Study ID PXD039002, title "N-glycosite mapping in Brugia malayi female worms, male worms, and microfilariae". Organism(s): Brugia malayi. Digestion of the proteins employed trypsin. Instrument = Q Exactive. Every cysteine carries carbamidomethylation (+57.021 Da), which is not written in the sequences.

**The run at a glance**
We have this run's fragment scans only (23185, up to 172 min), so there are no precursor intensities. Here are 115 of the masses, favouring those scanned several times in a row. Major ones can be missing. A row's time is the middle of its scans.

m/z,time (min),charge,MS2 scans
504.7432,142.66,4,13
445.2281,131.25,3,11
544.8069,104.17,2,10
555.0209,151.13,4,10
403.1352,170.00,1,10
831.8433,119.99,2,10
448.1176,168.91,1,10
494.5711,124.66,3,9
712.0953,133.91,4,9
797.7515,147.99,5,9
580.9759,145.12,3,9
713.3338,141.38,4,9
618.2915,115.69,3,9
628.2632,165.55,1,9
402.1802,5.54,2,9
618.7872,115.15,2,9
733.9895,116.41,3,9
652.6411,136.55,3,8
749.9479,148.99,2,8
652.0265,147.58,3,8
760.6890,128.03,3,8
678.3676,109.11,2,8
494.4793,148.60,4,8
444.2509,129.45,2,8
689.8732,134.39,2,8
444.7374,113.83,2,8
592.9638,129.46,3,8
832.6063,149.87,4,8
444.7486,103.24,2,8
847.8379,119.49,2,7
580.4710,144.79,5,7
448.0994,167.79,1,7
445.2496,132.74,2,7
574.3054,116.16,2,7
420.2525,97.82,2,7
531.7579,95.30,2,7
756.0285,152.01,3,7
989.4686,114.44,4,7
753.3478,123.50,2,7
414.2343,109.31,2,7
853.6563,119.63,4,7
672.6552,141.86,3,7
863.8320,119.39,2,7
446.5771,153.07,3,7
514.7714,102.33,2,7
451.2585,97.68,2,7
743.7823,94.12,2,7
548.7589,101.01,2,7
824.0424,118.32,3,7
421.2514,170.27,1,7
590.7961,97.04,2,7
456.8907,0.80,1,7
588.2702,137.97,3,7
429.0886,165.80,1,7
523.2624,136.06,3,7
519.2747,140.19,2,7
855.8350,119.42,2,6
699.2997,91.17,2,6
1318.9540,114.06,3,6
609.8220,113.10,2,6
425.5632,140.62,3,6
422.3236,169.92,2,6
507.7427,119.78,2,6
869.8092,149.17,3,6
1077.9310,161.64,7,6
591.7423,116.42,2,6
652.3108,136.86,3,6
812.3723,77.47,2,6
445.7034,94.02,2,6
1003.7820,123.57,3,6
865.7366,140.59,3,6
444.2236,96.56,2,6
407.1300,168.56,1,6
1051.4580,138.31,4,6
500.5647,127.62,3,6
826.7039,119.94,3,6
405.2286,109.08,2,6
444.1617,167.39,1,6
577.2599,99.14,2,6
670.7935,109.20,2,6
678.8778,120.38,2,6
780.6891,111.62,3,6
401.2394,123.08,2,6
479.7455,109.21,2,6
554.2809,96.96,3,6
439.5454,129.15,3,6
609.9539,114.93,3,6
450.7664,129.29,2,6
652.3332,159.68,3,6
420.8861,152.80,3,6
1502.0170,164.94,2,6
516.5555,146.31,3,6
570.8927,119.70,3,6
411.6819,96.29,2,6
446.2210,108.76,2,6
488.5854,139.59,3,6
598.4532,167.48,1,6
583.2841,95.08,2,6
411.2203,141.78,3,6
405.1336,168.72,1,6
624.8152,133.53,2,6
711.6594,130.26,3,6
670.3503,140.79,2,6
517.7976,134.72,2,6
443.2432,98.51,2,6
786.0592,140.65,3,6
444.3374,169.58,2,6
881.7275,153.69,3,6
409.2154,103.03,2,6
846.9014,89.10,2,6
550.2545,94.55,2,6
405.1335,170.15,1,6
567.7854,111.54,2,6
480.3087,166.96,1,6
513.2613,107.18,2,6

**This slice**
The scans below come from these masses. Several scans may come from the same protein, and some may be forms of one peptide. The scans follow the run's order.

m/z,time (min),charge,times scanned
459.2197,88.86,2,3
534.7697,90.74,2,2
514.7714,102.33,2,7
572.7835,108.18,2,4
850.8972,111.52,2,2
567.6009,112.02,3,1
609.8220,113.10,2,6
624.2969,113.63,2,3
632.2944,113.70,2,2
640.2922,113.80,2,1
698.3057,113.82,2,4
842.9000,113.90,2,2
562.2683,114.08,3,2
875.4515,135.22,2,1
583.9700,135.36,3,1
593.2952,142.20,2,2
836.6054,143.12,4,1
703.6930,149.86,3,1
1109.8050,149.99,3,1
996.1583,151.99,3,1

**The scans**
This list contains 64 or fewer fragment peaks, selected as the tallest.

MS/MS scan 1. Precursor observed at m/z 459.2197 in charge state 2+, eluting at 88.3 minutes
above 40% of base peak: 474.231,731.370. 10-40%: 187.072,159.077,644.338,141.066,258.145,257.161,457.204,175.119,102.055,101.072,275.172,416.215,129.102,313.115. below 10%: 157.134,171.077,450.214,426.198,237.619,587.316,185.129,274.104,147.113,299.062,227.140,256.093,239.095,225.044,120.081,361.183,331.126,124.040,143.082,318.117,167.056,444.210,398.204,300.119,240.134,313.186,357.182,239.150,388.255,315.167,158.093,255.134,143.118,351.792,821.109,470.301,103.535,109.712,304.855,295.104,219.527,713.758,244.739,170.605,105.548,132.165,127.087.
Peak identities:
y1 +R: 175.119
y3 +GE: 361.183
y4 +P[Oxidation]: 474.231
y4++: 237.619
y5 +I: 587.316
y6 +G: 644.338
y7 +S: 731.370
b2 +GE: 187.072
b3 +S: 274.104
b4 +G: 331.126
b5 +I: 444.210
y1-NH3: 158.093
y4-NH3: 457.204
y7-H2O++: 357.182
b3-H2O: 256.093
b4-H2O: 313.115
b5-H2O: 426.198
a2: 159.077
a5: 416.215
precursor-H2O++: 450.214
internal P[Oxidation]G-CO: 143.082
internal P[Oxidation]G: 171.077
internal IP[Oxidation]: 227.140
internal SGI-H2O: 240.134
internal SGI: 258.145
internal P[Oxidation]GE: 300.119
Imm-E: 102.055
ID: GESGIP[Oxidation]GER (probable)

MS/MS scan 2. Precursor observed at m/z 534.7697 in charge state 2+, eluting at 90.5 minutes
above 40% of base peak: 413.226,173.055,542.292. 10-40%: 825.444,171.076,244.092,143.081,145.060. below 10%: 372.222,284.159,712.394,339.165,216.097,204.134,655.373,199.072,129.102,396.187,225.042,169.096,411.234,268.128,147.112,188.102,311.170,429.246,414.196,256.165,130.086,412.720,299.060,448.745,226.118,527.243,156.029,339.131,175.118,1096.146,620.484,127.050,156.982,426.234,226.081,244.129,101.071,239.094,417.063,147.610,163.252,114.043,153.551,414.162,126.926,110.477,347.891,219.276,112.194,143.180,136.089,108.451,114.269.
Peak identities:
y1 +K: 147.112
y2 +G: 204.134
y4 +PA: 372.222
y5 +G: 429.246
y6 +P[Oxidation]: 542.292
y7 +L: 655.373
y8 +G: 712.394
y9 +P[Oxidation]: 825.444
y9++: 413.226
y10++ +A: 448.745
b2 +DG: 173.055
b3 +A: 244.092
b5 +P[Oxidation]G: 414.162
b6 +L: 527.243
y1-H2O: 129.102
y1-NH3: 130.086
b3-H2O: 226.081
b4-H2O: 339.131
a2: 145.060
a3: 216.097
internal P[Oxidation]G-CO: 143.081
internal PA: 169.096
internal P[Oxidation]G: 171.076
internal GPA: 226.118
internal P[Oxidation]GP: 268.128
internal P[Oxidation]GL: 284.159
internal P[Oxidation]GPA: 339.165
internal P[Oxidation]GPAG: 396.187
ID: DGAP[Oxidation]GLP[Oxidation]GPAGK (probable)

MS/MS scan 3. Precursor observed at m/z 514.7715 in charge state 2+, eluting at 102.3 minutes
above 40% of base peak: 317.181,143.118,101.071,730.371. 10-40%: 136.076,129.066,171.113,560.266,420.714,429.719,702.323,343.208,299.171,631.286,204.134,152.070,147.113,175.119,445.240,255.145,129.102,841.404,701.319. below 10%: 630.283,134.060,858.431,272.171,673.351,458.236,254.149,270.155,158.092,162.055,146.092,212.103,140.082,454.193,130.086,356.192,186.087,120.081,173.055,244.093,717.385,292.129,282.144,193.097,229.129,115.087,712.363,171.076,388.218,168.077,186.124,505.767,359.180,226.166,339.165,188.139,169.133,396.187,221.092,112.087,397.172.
Peak identities:
y1 +K: 147.113
y2 +G: 204.134
y3 +P[Oxidation]: 317.181
y4 +A: 388.218
y5 +G: 445.240
y6 +D: 560.266
y7 +I: 673.351
y8 +G: 730.371
y9 +Q: 858.431
y9++: 429.719
b2 +GL: 171.113
b3 +Q: 299.171
b4 +G: 356.192
b8: 712.363
y1-H2O: 129.102
y1-NH3: 130.086
y2-H2O: 186.124
y9-NH3: 841.404
y9-H2O++: 420.714
b3-NH3: 282.144
b4-NH3: 339.165
a2: 143.118
precursor-H2O++: 505.767
internal GA: 129.066
internal QG-CO: 158.092
internal P[Oxidation]G: 171.076
internal DG: 173.055
internal QG: 186.087
internal DGA: 244.093
Imm-Q: 101.071
ID: GLQGIDGAP[Oxidation]GK (probable)

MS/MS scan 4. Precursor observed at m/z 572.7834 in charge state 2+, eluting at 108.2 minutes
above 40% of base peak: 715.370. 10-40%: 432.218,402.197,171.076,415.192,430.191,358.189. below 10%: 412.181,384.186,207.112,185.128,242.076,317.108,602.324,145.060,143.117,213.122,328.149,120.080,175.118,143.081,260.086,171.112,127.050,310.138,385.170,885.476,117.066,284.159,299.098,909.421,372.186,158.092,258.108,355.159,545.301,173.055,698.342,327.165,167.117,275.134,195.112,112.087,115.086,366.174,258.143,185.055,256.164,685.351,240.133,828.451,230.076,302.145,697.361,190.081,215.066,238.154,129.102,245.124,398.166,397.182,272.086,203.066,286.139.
Peak identities:
y1 +R: 175.118
y4 +P[Oxidation]GS: 432.218
y5 +L: 545.301
y6 +G: 602.324
y7 +P[Oxidation]: 715.370
y7++: 358.189
y8 +L: 828.451
y9 +G: 885.476
b2 +GS: 145.060
b3 +D: 260.086
b4 +G: 317.108
b5 +L: 430.191
y1-NH3: 158.092
y2-NH3: 245.124
y3-NH3: 302.145
y4-NH3: 415.192
y7-H2O: 697.361
y7-NH3: 698.342
b2-H2O: 127.050
b3-H2O: 242.076
b4-H2O: 299.098
b5-H2O: 412.181
a2: 117.066
a5: 402.197
internal P[Oxidation]G-CO: 143.081
internal GL-CO: 143.117
internal P[Oxidation]G: 171.076
internal GL: 171.112
internal DG: 173.055
internal SD-H2O: 185.055
internal SD: 203.066
internal P[Oxidation]GS: 258.108
internal GLP[Oxidation]: 284.159
internal DGL: 286.139
Imm-R-NH3: 112.087
ID: GSDGLP[Oxidation]GLP[Oxidation]GSR (likely)

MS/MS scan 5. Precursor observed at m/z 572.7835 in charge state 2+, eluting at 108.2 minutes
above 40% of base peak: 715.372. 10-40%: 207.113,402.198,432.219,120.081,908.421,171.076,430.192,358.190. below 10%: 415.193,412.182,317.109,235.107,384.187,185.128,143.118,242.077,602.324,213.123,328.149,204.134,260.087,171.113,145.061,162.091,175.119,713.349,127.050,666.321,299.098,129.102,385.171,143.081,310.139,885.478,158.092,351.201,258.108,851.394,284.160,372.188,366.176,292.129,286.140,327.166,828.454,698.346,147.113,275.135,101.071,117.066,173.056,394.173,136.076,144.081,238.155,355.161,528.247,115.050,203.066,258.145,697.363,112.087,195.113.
Peak identities:
y1 +R: 175.119
y4 +P[Oxidation]GS: 432.219
y6 +GL: 602.324
y7 +P[Oxidation]: 715.372
y7++: 358.190
y8 +L: 828.454
y9 +G: 885.478
b2 +GS: 145.061
b3 +D: 260.087
b4 +G: 317.109
b5 +L: 430.192
b8 +P[Oxidation]GL: 713.349
y1-NH3: 158.092
y4-NH3: 415.193
y7-H2O: 697.363
y7-NH3: 698.346
b2-H2O: 127.050
b3-H2O: 242.077
b4-H2O: 299.098
b5-H2O: 412.182
a2: 117.066
a5: 402.198
internal P[Oxidation]G-CO: 143.081
internal GL-CO: 143.118
internal P[Oxidation]G: 171.076
internal GL: 171.113
internal DG: 173.056
internal SD: 203.066
internal P[Oxidation]GS: 258.108
internal GLP[Oxidation]: 284.160
internal DGL: 286.140
Imm-R-NH3: 112.087
ID: GSDGLP[Oxidation]GLP[Oxidation]GSR (likely)

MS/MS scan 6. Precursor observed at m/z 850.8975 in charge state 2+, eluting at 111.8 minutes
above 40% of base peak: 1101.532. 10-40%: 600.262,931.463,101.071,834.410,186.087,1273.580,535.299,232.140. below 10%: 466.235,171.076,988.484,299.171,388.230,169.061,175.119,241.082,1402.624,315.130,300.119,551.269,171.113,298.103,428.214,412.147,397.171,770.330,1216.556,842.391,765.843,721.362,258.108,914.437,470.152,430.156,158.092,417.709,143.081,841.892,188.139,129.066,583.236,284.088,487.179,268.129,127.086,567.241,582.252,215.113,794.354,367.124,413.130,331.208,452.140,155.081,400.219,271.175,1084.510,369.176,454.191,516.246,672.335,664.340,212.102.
Peak identities:
y1 +R: 175.119
y2 +G: 232.140
y3 +V: 331.208
y4 +G: 388.230
y5 +F: 535.299
y6 +E: 664.340
y7 +G: 721.362
y8 +P[Oxidation]: 834.410
y8++: 417.709
y9 +P: 931.463
y9++: 466.235
y10 +G: 988.484
y11 +P[Oxidation]: 1101.532
y11++: 551.269
y12 +D: 1216.556
y13 +G: 1273.580
y14 +E: 1402.624
y15++ +Q: 765.843
y16++ +G: 794.354
b2 +IG: 171.113
b3 +Q: 299.171
b4 +E: 428.214
b6 +GD: 600.262
b8 +P[Oxidation]G: 770.330
y1-NH3: 158.092
y2-NH3: 215.113
y9-NH3: 914.437
y11-NH3: 1084.510
b6-H2O: 582.252
b6-NH3: 583.236
a3: 271.175
a4: 400.219
precursor-H2O++: 841.892
precursor-NH3++: 842.391
internal GP-CO: 127.086
internal P[Oxidation]G-CO: 143.081
internal GP: 155.081
internal P[Oxidation]G: 171.076
internal GQ: 186.087
internal QE: 258.108
internal P[Oxidation]GP: 268.129
internal P[Oxidation]GE: 300.119
internal GQE: 315.130
internal PP[Oxidation]GE: 397.171
internal QEGD: 430.156
internal P[Oxidation]GPP[Oxidation]GE: 567.241
Imm-Q: 101.071
ID: IGQEGDP[Oxidation]GPP[Oxidation]GEFGVGR (probable)

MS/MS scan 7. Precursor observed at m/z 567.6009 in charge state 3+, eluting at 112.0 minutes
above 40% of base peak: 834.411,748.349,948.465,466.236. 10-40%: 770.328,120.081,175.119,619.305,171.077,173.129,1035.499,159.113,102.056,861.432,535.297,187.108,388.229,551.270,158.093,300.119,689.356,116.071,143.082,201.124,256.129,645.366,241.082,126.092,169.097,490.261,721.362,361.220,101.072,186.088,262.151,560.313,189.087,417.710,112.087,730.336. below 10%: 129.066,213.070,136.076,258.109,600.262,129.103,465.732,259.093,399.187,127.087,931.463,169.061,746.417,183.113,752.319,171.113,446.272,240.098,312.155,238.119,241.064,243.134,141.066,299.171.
Same neutral mass as scan 6, in a different charge state and at about the same time. The peaks in common include scan 6's y4, y5, y7, y8, y8++, y9, y9++ and y11++.
Peak identities:
y1 +R: 175.119
y4 +GVG: 388.229
y5 +F: 535.297
y7 +GE: 721.362
y8 +P[Oxidation]: 834.411
y8++: 417.710
y9 +P: 931.463
y9++: 466.236
y11++ +P[Oxidation]G: 551.270
b2 +IG: 171.113
b3 +Q: 299.171
b6 +EGD: 600.262
b8 +P[Oxidation]G: 770.328
y1-NH3: 158.093
b8-H2O: 752.319
internal P[Oxidation]GE: 300.119
Imm-Q: 101.072
Imm-E: 102.056
Imm-R-NH3: 112.087
Imm-F: 120.081
ID: IGQEGDP[Oxidation]GPP[Oxidation]GEFGVGR (likely)

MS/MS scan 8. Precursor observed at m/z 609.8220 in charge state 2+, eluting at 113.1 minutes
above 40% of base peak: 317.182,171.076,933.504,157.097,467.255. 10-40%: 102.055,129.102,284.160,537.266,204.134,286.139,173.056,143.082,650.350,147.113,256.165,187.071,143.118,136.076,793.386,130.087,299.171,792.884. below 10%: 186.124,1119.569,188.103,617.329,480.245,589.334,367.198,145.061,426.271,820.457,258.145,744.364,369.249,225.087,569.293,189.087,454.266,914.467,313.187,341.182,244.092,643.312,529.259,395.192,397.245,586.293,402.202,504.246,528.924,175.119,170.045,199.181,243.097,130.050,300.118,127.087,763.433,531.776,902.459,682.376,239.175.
Peak identities:
y1 +K: 147.113
y2 +G: 204.134
y3 +P[Oxidation]: 317.182
y4 +Y: 480.245
y5 +G: 537.266
y6 +I: 650.350
y7 +I: 763.433
y8 +G: 820.457
y9 +P[Oxidation]: 933.504
y9++: 467.255
y10++ +E: 531.776
y11 +G: 1119.569
b2 +VG: 157.097
b3 +E: 286.139
b6 +P[Oxidation]GI: 569.293
b7 +I: 682.376
b9 +GY: 902.459
y1-NH3: 130.087
y2-H2O: 186.124
y3-H2O: 299.171
a2: 129.102
a3: 258.145
internal P[Oxidation]G-CO: 143.082
internal P[Oxidation]G: 171.076
internal GE: 187.071
internal EP[Oxidation]-H2O: 225.087
internal EP[Oxidation]: 243.097
internal P[Oxidation]GI: 284.160
internal GEP[Oxidation]: 300.118
internal P[Oxidation]GII: 397.245
internal P[Oxidation]GIIG: 454.266
internal P[Oxidation]GIIGY: 617.329
Imm-E: 102.055
Imm-Y: 136.076
ID: VGEP[Oxidation]GIIGYP[Oxidation]GK (probable)

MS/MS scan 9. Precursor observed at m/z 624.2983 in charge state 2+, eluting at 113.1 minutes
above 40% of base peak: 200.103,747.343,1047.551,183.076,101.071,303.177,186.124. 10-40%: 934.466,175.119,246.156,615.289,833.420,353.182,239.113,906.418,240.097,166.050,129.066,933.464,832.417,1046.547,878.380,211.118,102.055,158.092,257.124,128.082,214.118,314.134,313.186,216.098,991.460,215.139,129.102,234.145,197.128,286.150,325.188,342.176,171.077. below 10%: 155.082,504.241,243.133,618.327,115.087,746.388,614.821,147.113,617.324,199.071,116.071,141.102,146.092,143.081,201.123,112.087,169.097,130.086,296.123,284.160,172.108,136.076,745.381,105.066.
Peak identities:
y1 +R: 175.119
y2 +Q: 303.177
y6: 747.343
y7 +M: 878.380
y8 +I: 991.460
b2 +QQ: 257.124
y1-NH3: 158.092
y2-NH3: 286.150
b2-H2O: 239.113
b2-NH3: 240.097
b3-NH3: 353.182
a1: 101.071
precursor-H2O++: 615.289
Imm-R-NH3: 112.087
ID: QQIMPMTDQR (confident)
Probably mixed in: AQLTSQLEEAR (2+, m/z 623.33): b2 200.103, y2 246.156, b3 313.186, y4 504.241, y5 617.324, y6 745.381, y7 832.417, y8 933.464, y9 1046.547

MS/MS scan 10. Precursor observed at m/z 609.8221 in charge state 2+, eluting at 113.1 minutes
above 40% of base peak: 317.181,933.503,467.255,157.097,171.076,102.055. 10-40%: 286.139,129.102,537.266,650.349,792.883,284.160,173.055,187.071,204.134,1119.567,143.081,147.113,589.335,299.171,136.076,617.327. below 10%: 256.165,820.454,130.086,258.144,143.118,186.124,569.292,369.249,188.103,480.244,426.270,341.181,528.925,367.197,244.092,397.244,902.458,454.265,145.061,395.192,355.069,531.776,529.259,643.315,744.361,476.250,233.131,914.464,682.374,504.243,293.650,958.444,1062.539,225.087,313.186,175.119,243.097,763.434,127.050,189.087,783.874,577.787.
Same precursor as scan 8 and at about the same time. Shared peaks include scan 8's y5, y6, y7, y8, y9, y9++, y10++ and y11.
Peak identities:
y1 +K: 147.113
y2 +G: 204.134
y3 +P[Oxidation]: 317.181
y4 +Y: 480.244
y5 +G: 537.266
y6 +I: 650.349
y7 +I: 763.434
y8 +G: 820.454
y9 +P[Oxidation]: 933.503
y9++: 467.255
y10 +E: 1062.539
y10++: 531.776
y11 +G: 1119.567
b2 +VG: 157.097
b3 +E: 286.139
b6 +P[Oxidation]GI: 569.292
b7 +I: 682.374
b9 +GY: 902.458
y1-NH3: 130.086
y2-H2O: 186.124
y3-H2O: 299.171
a2: 129.102
a3: 258.144
internal P[Oxidation]G-CO: 143.081
internal P[Oxidation]G: 171.076
internal GE: 187.071
internal EP[Oxidation]-H2O: 225.087
internal EP[Oxidation]: 243.097
internal P[Oxidation]GI: 284.160
internal P[Oxidation]GII: 397.244
internal P[Oxidation]GIIG: 454.265
internal P[Oxidation]GIIGY: 617.327
Imm-E: 102.055
Imm-Y: 136.076
ID: VGEP[Oxidation]GIIGYP[Oxidation]GK (probable)

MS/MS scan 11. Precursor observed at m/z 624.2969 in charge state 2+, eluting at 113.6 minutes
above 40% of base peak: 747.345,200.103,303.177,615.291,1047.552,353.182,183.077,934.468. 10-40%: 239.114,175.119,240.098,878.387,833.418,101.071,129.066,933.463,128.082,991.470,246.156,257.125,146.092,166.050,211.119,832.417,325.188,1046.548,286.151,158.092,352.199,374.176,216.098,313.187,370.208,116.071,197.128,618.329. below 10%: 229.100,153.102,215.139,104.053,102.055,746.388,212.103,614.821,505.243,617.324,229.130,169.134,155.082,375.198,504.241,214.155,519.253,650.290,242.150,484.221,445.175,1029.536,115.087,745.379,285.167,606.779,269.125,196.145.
Same precursor as scan 9. Recurring here: scan 9's b2, y1, y2, y6, y7 and y8.
Peak identities:
y1 +R: 175.119
y2 +Q: 303.177
y4 +TD: 519.253
y5 +M: 650.290
y6 +P: 747.345
y6++: 374.176
y7 +M: 878.387
y8 +I: 991.470
b2 +QQ: 257.125
b3 +I: 370.208
y1-NH3: 158.092
y2-H2O: 285.167
y2-NH3: 286.151
b2-H2O: 239.114
b2-NH3: 240.098
b3-H2O: 352.199
b3-NH3: 353.182
b4-NH3: 484.221
a1: 101.071
a2: 229.130
precursor-H2O++: 615.291
internal QI-CO: 214.155
internal MP: 229.100
internal QI: 242.150
internal PMTD: 445.175
Imm-M: 104.053
ID: QQIMPMTDQR (confident)
Probably mixed in: AQLTSQLEEAR (2+, m/z 623.33): b2 200.103, y2 246.156, b3 313.187, y3 375.198, y4 504.241, y5 617.324, y6 745.379, y7 832.417, y8 933.463, y9 1046.548

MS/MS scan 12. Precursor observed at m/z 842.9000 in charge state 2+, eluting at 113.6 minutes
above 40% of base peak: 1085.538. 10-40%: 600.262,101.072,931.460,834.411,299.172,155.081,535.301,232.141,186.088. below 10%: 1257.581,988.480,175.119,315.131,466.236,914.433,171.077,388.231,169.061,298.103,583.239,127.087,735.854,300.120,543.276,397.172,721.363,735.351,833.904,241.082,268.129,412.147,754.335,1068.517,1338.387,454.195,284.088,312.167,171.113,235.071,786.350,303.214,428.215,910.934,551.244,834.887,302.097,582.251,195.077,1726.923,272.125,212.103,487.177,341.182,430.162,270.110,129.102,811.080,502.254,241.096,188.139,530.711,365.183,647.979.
Compared with scan 6, the neutral mass is about 16.00 Da lighter. Recurring here: scan 6's y2, y4, y5, y7, y8, y9, y9++ and y10. Shifted by that mass, divided by the ion's charge: that scan's b8 to 754.335, y11 to 1085.538, y11++ to 543.276, y13 to 1257.581.
Peak identities:
y1 +R: 175.119
y2 +G: 232.141
y4 +GV: 388.231
y5 +F: 535.301
y7 +GE: 721.363
y8 +P[Oxidation]: 834.411
y9 +P: 931.460
y9++: 466.236
y10 +G: 988.480
y11 +P: 1085.538
y11++: 543.276
y13 +GD: 1257.581
b2 +IG: 171.113
b3 +Q: 299.172
b4 +E: 428.215
b6 +GD: 600.262
b8 +PG: 754.335
y9-NH3: 914.433
y11-NH3: 1068.517
b6-H2O: 582.251
b6-NH3: 583.239
internal PG-CO: 127.087
internal PG: 155.081
internal P[Oxidation]G: 171.077
internal GQ: 186.088
internal GPP[Oxidation]: 268.129
internal GDP: 270.110
internal EGD-H2O: 284.088
internal P[Oxidation]GE: 300.120
internal EGD: 302.097
internal GQE: 315.131
internal PGPP[Oxidation]: 365.183
internal PP[Oxidation]GE: 397.172
internal PGPP[Oxidation]GE: 551.244
Imm-Q: 101.072
ID: IGQEGDPGPP[Oxidation]GEFGVGR (likely)

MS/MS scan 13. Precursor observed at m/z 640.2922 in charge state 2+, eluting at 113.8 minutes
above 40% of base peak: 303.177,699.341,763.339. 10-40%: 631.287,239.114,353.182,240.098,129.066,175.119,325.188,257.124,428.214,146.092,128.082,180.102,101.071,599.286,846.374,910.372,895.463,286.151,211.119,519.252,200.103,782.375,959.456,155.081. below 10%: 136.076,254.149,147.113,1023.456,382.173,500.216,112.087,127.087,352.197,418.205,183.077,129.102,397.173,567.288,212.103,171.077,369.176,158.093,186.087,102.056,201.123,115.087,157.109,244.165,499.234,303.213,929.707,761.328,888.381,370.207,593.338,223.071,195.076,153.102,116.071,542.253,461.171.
Relative to scan 9, this peptide measures about 31.99 Da heavier. Recurring here: that scan's b2, y1 and y2. Moved by the same mass: that scan's y7 to 910.372, y8 to 1023.456.
Peak identities:
y1 +R: 175.119
y2 +Q: 303.177
y3 +D: 418.205
y4 +T: 519.252
y6 +PM[Oxidation]: 763.339
y6++: 382.173
y7 +M[Oxidation]: 910.372
y8 +I: 1023.456
b2 +QQ: 257.124
b3 +I: 370.207
b6 +M[Oxidation]PM[Oxidation]: 761.328
y1-H2O: 157.109
y1-NH3: 158.093
y2-NH3: 286.151
y6-CH4SO: 699.341
y7-CH4SO: 846.374
y8-CH4SO: 959.456
b2-H2O: 239.114
b2-NH3: 240.098
b3-H2O: 352.197
b3-NH3: 353.182
b4-H2O: 499.234
b4-NH3: 500.216
a1: 101.071
precursor-H2O++: 631.287
internal PM[Oxidation]TD: 461.171
Imm-R-NH3: 112.087
ID: QQIM[Oxidation]PM[Oxidation]TDQR (confident)

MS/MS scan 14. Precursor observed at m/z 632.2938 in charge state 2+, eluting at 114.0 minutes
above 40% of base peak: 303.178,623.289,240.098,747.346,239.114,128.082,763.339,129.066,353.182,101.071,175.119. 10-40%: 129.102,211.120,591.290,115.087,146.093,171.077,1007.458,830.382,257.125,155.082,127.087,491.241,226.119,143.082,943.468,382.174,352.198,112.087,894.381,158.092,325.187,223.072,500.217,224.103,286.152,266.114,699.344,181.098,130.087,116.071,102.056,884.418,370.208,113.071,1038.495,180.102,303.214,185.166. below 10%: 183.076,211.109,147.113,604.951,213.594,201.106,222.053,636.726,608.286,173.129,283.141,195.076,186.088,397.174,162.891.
Relative to scan 13, this peptide measures about 16.00 Da lighter. The peaks in common include scan 13's b2, b3, y1, y2, y6 and y6++. Shifted by that mass: scan 13's y7 to 894.381, y8 to 1007.458.
Peak identities:
y1 +R: 175.119
y2 +Q: 303.178
y6: 763.339
y6++: 382.174
y7 +M: 894.381
y8 +I: 1007.458
b2 +QQ: 257.125
b3 +I: 370.208
y1-NH3: 158.092
y2-NH3: 286.152
y6-CH4SO: 699.344
y7-CH4SO: 830.382
y8-CH4SO: 943.468
b2-H2O: 239.114
b2-NH3: 240.098
b3-H2O: 352.198
b3-NH3: 353.182
a1: 101.071
precursor-H2O++: 623.289
Imm-R-NH3: 112.087
ID: QQIMPM[Oxidation]TDQR (possible) or QQIM[Oxidation]PMTDQR (possible)
Localization is not certain.

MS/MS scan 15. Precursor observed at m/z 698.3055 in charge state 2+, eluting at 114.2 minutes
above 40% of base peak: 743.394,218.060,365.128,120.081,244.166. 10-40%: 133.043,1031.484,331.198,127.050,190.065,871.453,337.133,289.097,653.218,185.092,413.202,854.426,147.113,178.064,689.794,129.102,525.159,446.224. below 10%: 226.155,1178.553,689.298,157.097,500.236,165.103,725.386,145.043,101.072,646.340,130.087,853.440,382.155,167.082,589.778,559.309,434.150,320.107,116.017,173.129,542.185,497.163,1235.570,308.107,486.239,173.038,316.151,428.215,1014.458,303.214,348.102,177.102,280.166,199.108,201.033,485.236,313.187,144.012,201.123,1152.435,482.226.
Peak identities:
y1 +K: 147.113
y2 +P: 244.166
y3 +S: 331.198
y4 +D: 446.224
y5 +L: 559.309
y6 +S: 646.340
y7 +P: 743.394
y8 +Q: 871.453
y9 +C: 1031.484
y10 +F: 1178.553
y10++: 589.778
y11 +G: 1235.570
b2 +CG: 218.060
b3 +F: 365.128
b4 +C: 525.159
b5 +Q: 653.218
y1-H2O: 129.102
y1-NH3: 130.087
y2-H2O: 226.155
y3-H2O: 313.187
y4-H2O: 428.215
y7-H2O: 725.386
y8-H2O: 853.440
y8-NH3: 854.426
y9-NH3: 1014.458
a1: 133.043
a2: 190.065
a3: 337.133
a4: 497.163
precursor-H2O++: 689.298
precursor-NH3++: 689.794
internal PS-CO: 157.097
internal PS-H2O: 167.082
internal SL-CO: 173.129
internal PS: 185.092
internal SL: 201.123
internal CQ: 289.097
internal FC: 308.107
internal SLD: 316.151
internal PSLD: 413.202
internal PSLDS: 500.236
Imm-Q: 101.072
Imm-F: 120.081
ID: CGFCQPSLDSPK (confident)

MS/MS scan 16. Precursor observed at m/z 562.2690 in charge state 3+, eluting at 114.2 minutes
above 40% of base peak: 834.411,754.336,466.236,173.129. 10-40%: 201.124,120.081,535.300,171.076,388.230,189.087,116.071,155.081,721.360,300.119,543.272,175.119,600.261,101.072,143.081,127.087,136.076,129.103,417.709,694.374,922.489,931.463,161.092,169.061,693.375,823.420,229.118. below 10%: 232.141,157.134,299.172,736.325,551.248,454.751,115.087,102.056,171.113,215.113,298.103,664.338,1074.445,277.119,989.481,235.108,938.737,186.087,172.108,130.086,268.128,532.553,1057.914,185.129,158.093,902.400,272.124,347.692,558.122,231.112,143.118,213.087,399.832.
Compared with scan 6, this peptide measures about 16.00 Da lighter. The peaks in common include scan 6's y4, y5, y6, y7, y8, y8++, y9 and y9++. Shifted by that mass, divided by the ion's charge: that scan's b8 to 754.336, y11++ to 543.272.
Peak identities:
y1 +R: 175.119
y2 +G: 232.141
y4 +GV: 388.230
y5 +F: 535.300
y6 +E: 664.338
y7 +G: 721.360
y8 +P[Oxidation]: 834.411
y8++: 417.709
y9 +P: 931.463
y9++: 466.236
y11++ +PG: 543.272
b2 +IG: 171.113
b3 +Q: 299.172
b6 +EGD: 600.261
b8 +PG: 754.336
y1-NH3: 158.093
y2-NH3: 215.113
b8-H2O: 736.325
a2: 143.118
internal PG-CO: 127.087
internal P[Oxidation]G-CO: 143.081
internal PG: 155.081
internal P[Oxidation]G: 171.076
internal GQ: 186.087
internal DP: 213.087
internal GPP[Oxidation]: 268.128
internal EF: 277.119
internal P[Oxidation]GE: 300.119
internal PGPP[Oxidation]GE: 551.248
Imm-Q: 101.072
Imm-E: 102.056
Imm-F: 120.081
ID: IGQEGDPGPP[Oxidation]GEFGVGR (probable)

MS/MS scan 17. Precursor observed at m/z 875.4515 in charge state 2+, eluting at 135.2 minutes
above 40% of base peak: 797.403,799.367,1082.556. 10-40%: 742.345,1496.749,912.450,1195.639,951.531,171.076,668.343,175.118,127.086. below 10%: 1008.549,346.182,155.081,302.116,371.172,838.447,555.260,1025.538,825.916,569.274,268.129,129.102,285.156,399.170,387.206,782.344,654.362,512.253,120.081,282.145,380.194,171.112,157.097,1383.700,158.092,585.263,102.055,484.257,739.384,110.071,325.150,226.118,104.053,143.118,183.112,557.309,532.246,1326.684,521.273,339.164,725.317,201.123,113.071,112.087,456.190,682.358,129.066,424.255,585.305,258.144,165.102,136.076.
Peak identities:
y1 +R: 175.118
y3 +NG: 346.182
y5 +GE: 532.246
y7 +PP[Oxidation]: 742.345
y8 +G: 799.367
y9 +I: 912.450
y10 +L: 1025.538
y11 +G: 1082.556
y12 +I: 1195.639
y13 +M: 1326.684
y14 +G: 1383.700
y15 +P[Oxidation]: 1496.749
y16++ +P: 797.403
y17++ +G: 825.916
b2 +VG: 157.097
b6: 555.260
b7 +I: 668.343
b9 +GL: 838.447
b10 +I: 951.531
b11 +G: 1008.549
y1-NH3: 158.092
y7-NH3: 725.317
y8-NH3: 782.344
a2: 129.102
internal GP-CO: 127.086
internal IG-CO: 143.118
internal GP: 155.081
internal P[Oxidation]G: 171.076
internal IG: 171.112
internal GPP[Oxidation]: 268.129
internal P[Oxidation]GM: 302.116
internal GPP[Oxidation]G: 325.150
internal PP[Oxidation]GM: 399.170
internal PP[Oxidation]GMI: 512.253
internal PP[Oxidation]GMIG: 569.274
internal P[Oxidation]GMIGL: 585.305
Imm-E: 102.055
Imm-M: 104.053
Imm-R-NH3: 112.087
ID: VGPP[Oxidation]GMIGLIGPP[Oxidation]GENGR (likely)

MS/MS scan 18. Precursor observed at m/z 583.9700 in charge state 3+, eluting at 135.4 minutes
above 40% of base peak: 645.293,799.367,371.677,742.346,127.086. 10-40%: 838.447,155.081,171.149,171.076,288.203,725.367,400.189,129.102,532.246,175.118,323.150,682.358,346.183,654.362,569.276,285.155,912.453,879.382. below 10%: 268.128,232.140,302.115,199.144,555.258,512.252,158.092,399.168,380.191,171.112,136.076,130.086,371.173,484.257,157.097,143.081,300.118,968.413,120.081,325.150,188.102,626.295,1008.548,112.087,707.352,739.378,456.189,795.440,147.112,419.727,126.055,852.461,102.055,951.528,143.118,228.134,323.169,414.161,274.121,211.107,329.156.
Peak identities:
y1 +R: 175.118
y2 +G: 232.140
y3 +N: 346.183
y5 +GE: 532.246
y6 +P[Oxidation]: 645.293
y6++: 323.150
y7 +P: 742.346
y7++: 371.677
y8 +G: 799.367
y8++: 400.189
y9 +I: 912.453
b2 +VG: 157.097
b6: 555.258
b8 +IG: 725.367
b9 +L: 838.447
b10 +I: 951.528
b11 +G: 1008.548
y1-NH3: 158.092
y3-NH3: 329.156
b8-H2O: 707.352
a2: 129.102
internal GP-CO: 127.086
internal P[Oxidation]G-CO: 143.081
internal IG-CO: 143.118
internal GP: 155.081
internal P[Oxidation]G: 171.076
internal IG: 171.112
internal PP[Oxidation]: 211.107
internal GPP[Oxidation]: 268.128
internal P[Oxidation]GE: 300.118
internal P[Oxidation]GM: 302.115
internal GPP[Oxidation]G: 325.150
internal PP[Oxidation]GM: 399.168
internal P[Oxidation]GEN: 414.161
internal PP[Oxidation]GMI: 512.252
internal PP[Oxidation]GMIG: 569.276
Imm-E: 102.055
Imm-R-NH3: 112.087
ID: VGPP[Oxidation]GMIGLIGPP[Oxidation]GENGR (likely) or VGPPGM[Oxidation]IGLIGPP[Oxidation]GENGR (unlikely)
Localization is not certain.

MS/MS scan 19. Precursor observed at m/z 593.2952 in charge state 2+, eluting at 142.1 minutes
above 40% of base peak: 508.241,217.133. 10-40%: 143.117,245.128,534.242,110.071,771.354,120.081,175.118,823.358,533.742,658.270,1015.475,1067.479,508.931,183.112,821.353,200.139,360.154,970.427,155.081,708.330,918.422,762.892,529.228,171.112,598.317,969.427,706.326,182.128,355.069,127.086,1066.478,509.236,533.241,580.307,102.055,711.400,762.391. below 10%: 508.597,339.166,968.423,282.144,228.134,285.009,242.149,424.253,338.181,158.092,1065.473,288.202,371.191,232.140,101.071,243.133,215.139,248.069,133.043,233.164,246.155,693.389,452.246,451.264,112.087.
Peak identities:
y1 +R: 175.118
y2 +G: 232.140
y4 +CH: 529.228
y5 +E: 658.270
y6 +I: 771.354
y7 +F: 918.422
y8 +P: 1015.475
y8++: 508.241
b2 +AV: 171.112
y1-NH3: 158.092
a2: 143.117
Imm-E: 102.055
Imm-H: 110.071
Imm-R-NH3: 112.087
Imm-F: 120.081
Imm-C(cam): 133.043
ID: AVPFIECHGR (confident)
Probably mixed in: QVAGIELPFDSCNVAR (3+, m/z 592.63): b2 228.134, y2 246.155, b6 598.317, y6 706.326, b7 711.400, y7 821.353, y8 968.423, y9 1065.473

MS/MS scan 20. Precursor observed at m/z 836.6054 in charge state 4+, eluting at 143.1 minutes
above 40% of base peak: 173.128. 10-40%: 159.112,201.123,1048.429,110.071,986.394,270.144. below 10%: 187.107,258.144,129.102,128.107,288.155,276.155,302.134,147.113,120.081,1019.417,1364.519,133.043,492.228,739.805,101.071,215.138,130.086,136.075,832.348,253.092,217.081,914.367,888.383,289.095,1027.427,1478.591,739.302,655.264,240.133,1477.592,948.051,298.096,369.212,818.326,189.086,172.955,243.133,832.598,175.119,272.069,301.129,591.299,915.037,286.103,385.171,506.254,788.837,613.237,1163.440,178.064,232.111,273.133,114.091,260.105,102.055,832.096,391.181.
Peak identities:
y1 +K: 147.113
y2 +E: 276.155
y3 +D: 391.181
y4 +T: 492.228
y5 +V: 591.299
y7 +HC: 888.383
y9 +CD: 1163.440
y11 +SN: 1364.519
y12 +L: 1477.592
y12++: 739.302
y13++ +V: 788.837
y22+++: 914.367
y23+++ +T: 948.051
y24+++ +D: 986.394
y25+++ +V: 1019.417
y26+++ +S: 1048.429
b2 +SI: 201.123
b3 +S: 288.155
y1-H2O: 129.102
y1-NH3: 130.086
y2-H2O: 258.144
b3-H2O: 270.144
b4-H2O: 369.212
a2: 173.128
precursor-H2O++++: 832.096
precursor-NH3++++: 832.348
internal SV-CO: 159.112
internal SV: 187.107
internal TS: 189.086
internal DT: 217.081
internal CV-CO: 232.111
internal DH: 253.092
internal CV: 260.105
internal HY-CO: 273.133
internal QC: 289.095
internal HC: 298.096
internal HY: 301.129
internal SVD: 302.134
Imm-Q: 101.071
Imm-E: 102.055
Imm-H: 110.071
Imm-C(cam): 133.043
Imm-Y: 136.075
y12++ M+1: 739.805
precursor-NH3++++ M+1: 832.598
y12 M+1: 1478.591
ID: SISVDTSVDHYM[Oxidation]QCQVLSNCDHCVTDEK (confident)

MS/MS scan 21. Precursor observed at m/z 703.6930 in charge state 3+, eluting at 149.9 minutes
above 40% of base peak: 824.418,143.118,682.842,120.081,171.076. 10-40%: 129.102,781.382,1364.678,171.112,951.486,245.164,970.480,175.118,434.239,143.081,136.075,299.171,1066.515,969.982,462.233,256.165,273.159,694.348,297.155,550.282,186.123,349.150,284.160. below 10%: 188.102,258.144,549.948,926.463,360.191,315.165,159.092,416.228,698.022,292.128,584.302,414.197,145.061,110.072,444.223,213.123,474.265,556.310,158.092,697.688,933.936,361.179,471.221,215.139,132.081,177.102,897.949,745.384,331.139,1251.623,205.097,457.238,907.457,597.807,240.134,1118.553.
Peak identities:
y1 +R: 175.118
y3 +GE: 361.179
y4 +L: 474.265
y6 +GY: 694.348
y7 +S: 781.382
y9 +GI: 951.486
y10 +D: 1066.515
y11++ +K: 597.807
y12 +G: 1251.623
y13 +P[Oxidation]: 1364.678
y13++: 682.842
y16++ +P[Oxidation]GI: 824.418
y17++ +F: 897.949
y18++ +G: 926.463
y19++ +S: 969.982
b2 +GL: 171.112
b3 +S: 258.144
b4 +G: 315.165
b5 +F: 462.233
b8 +P[Oxidation]GI: 745.384
y1-NH3: 158.092
y4-NH3: 457.238
b3-H2O: 240.134
b4-H2O: 297.155
b5-H2O: 444.223
a2: 143.118
a5: 434.239
precursor-H2O+++: 697.688
internal P[Oxidation]G-CO: 143.081
internal SG: 145.061
internal P[Oxidation]G: 171.076
internal GF-CO: 177.102
internal GK: 186.123
internal GF: 205.097
internal P[Oxidation]GI: 284.160
internal SGF: 292.128
internal P[Oxidation]GK: 299.171
internal P[Oxidation]GKD: 414.197
internal P[Oxidation]GKDG: 471.221
internal P[Oxidation]GKDGI: 584.302
Imm-F: 120.081
Imm-Y: 136.075
precursor-H2O+++ M+1: 698.022
y19++ M+1: 970.480
ID: GLSGFP[Oxidation]GIP[Oxidation]GKDGISGYLGER (likely)

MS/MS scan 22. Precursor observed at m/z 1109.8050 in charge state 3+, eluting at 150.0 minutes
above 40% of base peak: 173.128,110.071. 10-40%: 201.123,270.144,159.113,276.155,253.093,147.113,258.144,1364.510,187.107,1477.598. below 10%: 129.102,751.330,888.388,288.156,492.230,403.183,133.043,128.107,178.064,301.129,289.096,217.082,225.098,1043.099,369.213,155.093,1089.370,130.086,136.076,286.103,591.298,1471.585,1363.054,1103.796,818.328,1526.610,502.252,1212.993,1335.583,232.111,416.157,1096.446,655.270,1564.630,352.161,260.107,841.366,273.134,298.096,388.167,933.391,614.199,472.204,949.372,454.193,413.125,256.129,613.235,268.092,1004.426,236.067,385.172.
Compared with scan 20, this peptide measures about 16.00 Da lighter. Shared peaks include scan 20's b3, y1, y2, y4, y5, y7, y11 and y12. Shifted by that mass, divided by the ion's charge: scan 20's y26+++ to 1043.099.
Peak identities:
y1 +K: 147.113
y2 +E: 276.155
y4 +TD: 492.230
y5 +V: 591.298
y6 +C: 751.330
y7 +H: 888.388
y11: 1364.510
y12 +L: 1477.598
y22++: 1363.054
y26+++: 1043.099
b2 +SI: 201.123
b3 +S: 288.156
b5 +VD: 502.252
b12: 1335.583
b26++: 1526.610
y1-H2O: 129.102
y1-NH3: 130.086
y2-H2O: 258.144
b3-H2O: 270.144
b4-H2O: 369.213
a2: 173.128
precursor-H2O+++: 1103.796
internal SV-CO: 159.113
internal SV: 187.107
internal DT: 217.082
internal DH-CO: 225.098
internal MQ-CO: 232.111
internal DH: 253.093
internal MQ: 260.107
internal HY-CO: 273.134
internal QC: 289.096
internal HC: 298.096
internal HY: 301.129
internal VDH: 352.161
internal CQV: 388.167
internal SVDT: 403.183
internal CDH: 413.125
internal DHY: 416.157
Imm-H: 110.071
Imm-C(cam): 133.043
Imm-Y: 136.076
ID: SISVDTSVDHYMQCQVLSNCDHCVTDEK (probable)

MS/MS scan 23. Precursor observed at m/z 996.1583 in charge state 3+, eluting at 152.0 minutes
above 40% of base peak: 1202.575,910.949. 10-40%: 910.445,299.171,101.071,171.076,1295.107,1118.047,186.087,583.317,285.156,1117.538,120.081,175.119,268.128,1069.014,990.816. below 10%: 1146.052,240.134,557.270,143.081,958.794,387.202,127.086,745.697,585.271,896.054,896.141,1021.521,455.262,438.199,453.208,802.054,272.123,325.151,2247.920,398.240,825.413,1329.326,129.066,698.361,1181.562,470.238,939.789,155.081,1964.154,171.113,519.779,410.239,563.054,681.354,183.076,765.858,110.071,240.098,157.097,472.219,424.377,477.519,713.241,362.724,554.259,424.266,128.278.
Peak identities:
y1 +R: 175.119
y6: 698.361
y9++ +PSR: 519.779
y15++: 825.413
y17++ +P[Oxidation]G: 910.445
y20++ +P[Oxidation]GF: 1069.014
y21++ +P: 1117.538
y22++ +G: 1146.052
y23++ +P[Oxidation]: 1202.575
y25++ +GQ: 1295.107
b2 +IG: 171.113
b3 +Q: 299.171
b4 +V: 398.240
b5 +G: 455.262
b6 +Q: 583.317
y9-NH3: 1021.521
internal GP-CO: 127.086
internal P[Oxidation]G-CO: 143.081
internal GP: 155.081
internal VG: 157.097
internal P[Oxidation]G: 171.076
internal GQ: 186.087
internal P[Oxidation]GP: 268.128
internal GQV: 285.156
internal GPP[Oxidation]G: 325.151
internal P[Oxidation]GPP[Oxidation]G: 438.199
Imm-Q: 101.071
Imm-F: 120.081
y17++ M+1: 910.949
y21++ M+1: 1118.047
ID: IGQVGQP[Oxidation]GPP[Oxidation]GFP[Oxidation]GPP[Oxidation]GSWAPSRGFTFAR (unlikely)

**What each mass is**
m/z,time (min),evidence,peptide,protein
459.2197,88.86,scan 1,GESGIP[Oxidation]GER,Bma-emb-9
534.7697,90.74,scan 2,DGAP[Oxidation]GLP[Oxidation]GPAGK,Bma-emb-9
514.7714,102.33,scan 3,GLQGIDGAP[Oxidation]GK,Bma-emb-9
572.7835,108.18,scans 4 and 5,GSDGLP[Oxidation]GLP[Oxidation]GSR (uncertain),"Bma-emb-9, if the peptide is right"
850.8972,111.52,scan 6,IGQEGDP[Oxidation]GPP[Oxidation]GEFGVGR,Bma-emb-9
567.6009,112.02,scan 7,IGQEGDP[Oxidation]GPP[Oxidation]GEFGVGR (uncertain),"Bma-emb-9, if the peptide is right"
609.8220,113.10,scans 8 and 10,VGEP[Oxidation]GIIGYP[Oxidation]GK,Bma-emb-9
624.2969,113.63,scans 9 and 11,QQIMPMTDQR,Bm5053 (A0A0H5SEQ6)
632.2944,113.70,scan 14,QQIMPM[Oxidation]TDQR (site uncertain),Bm5053 (A0A0H5SEQ6)
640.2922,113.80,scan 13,QQIM[Oxidation]PM[Oxidation]TDQR,Bm5053 (A0A0H5SEQ6)
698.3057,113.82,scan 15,CGFCQPSLDSPK,Bm5053 (A0A0H5SEQ6)
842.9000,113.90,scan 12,IGQEGDPGPP[Oxidation]GEFGVGR (uncertain),"Bma-emb-9, if the peptide is right"
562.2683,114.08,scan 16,IGQEGDPGPP[Oxidation]GEFGVGR,Bma-emb-9
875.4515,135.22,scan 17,VGPP[Oxidation]GMIGLIGPP[Oxidation]GENGR (uncertain),"Bma-emb-9, if the peptide is right"
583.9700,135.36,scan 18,VGPP[Oxidation]GMIGLIGPP[Oxidation]GENGR (uncertain),"Bma-emb-9, if the peptide is right"
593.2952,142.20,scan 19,AVPFIECHGR,Bma-emb-9
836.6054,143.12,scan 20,SISVDTSVDHYM[Oxidation]QCQVLSNCDHCVTDEK,Bm5053 (A0A0H5SEQ6)
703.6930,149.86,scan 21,GLSGFP[Oxidation]GIP[Oxidation]GKDGISGYLGER (uncertain),"Bma-emb-9, if the peptide is right"
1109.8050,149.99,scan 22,SISVDTSVDHYMQCQVLSNCDHCVTDEK,Bm5053 (A0A0H5SEQ6)
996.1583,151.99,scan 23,IGQVGQP[Oxidation]GPP[Oxidation]GFP[Oxidation]GPP[Oxidation]GSWAPSRGFTFAR (only a guess),"Bma-emb-9, if the peptide is right"

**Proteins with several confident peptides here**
- Scans 1, 2, 3, 6, 8, 10, 16 and 19: 6 peptides of BMA-EMB-9, isoform a (Bma-emb-9, A0A1I9G4A2). These scans cover residues 350-366, 373-383, 629-637, 765-776, 1338-1349 and 1702-1711 of its 1761 residues. Scans 4, 5, 7, 12, 17, 18, 21 and 23 may belong here too.
- Scans 9, 11, 13, 14, 15, 20 and 22: 3 peptides of Bm5053 (Bm5053, A0A0H5SEQ6). These scans cover residues 384-423 and 573-582 of its 602 residues.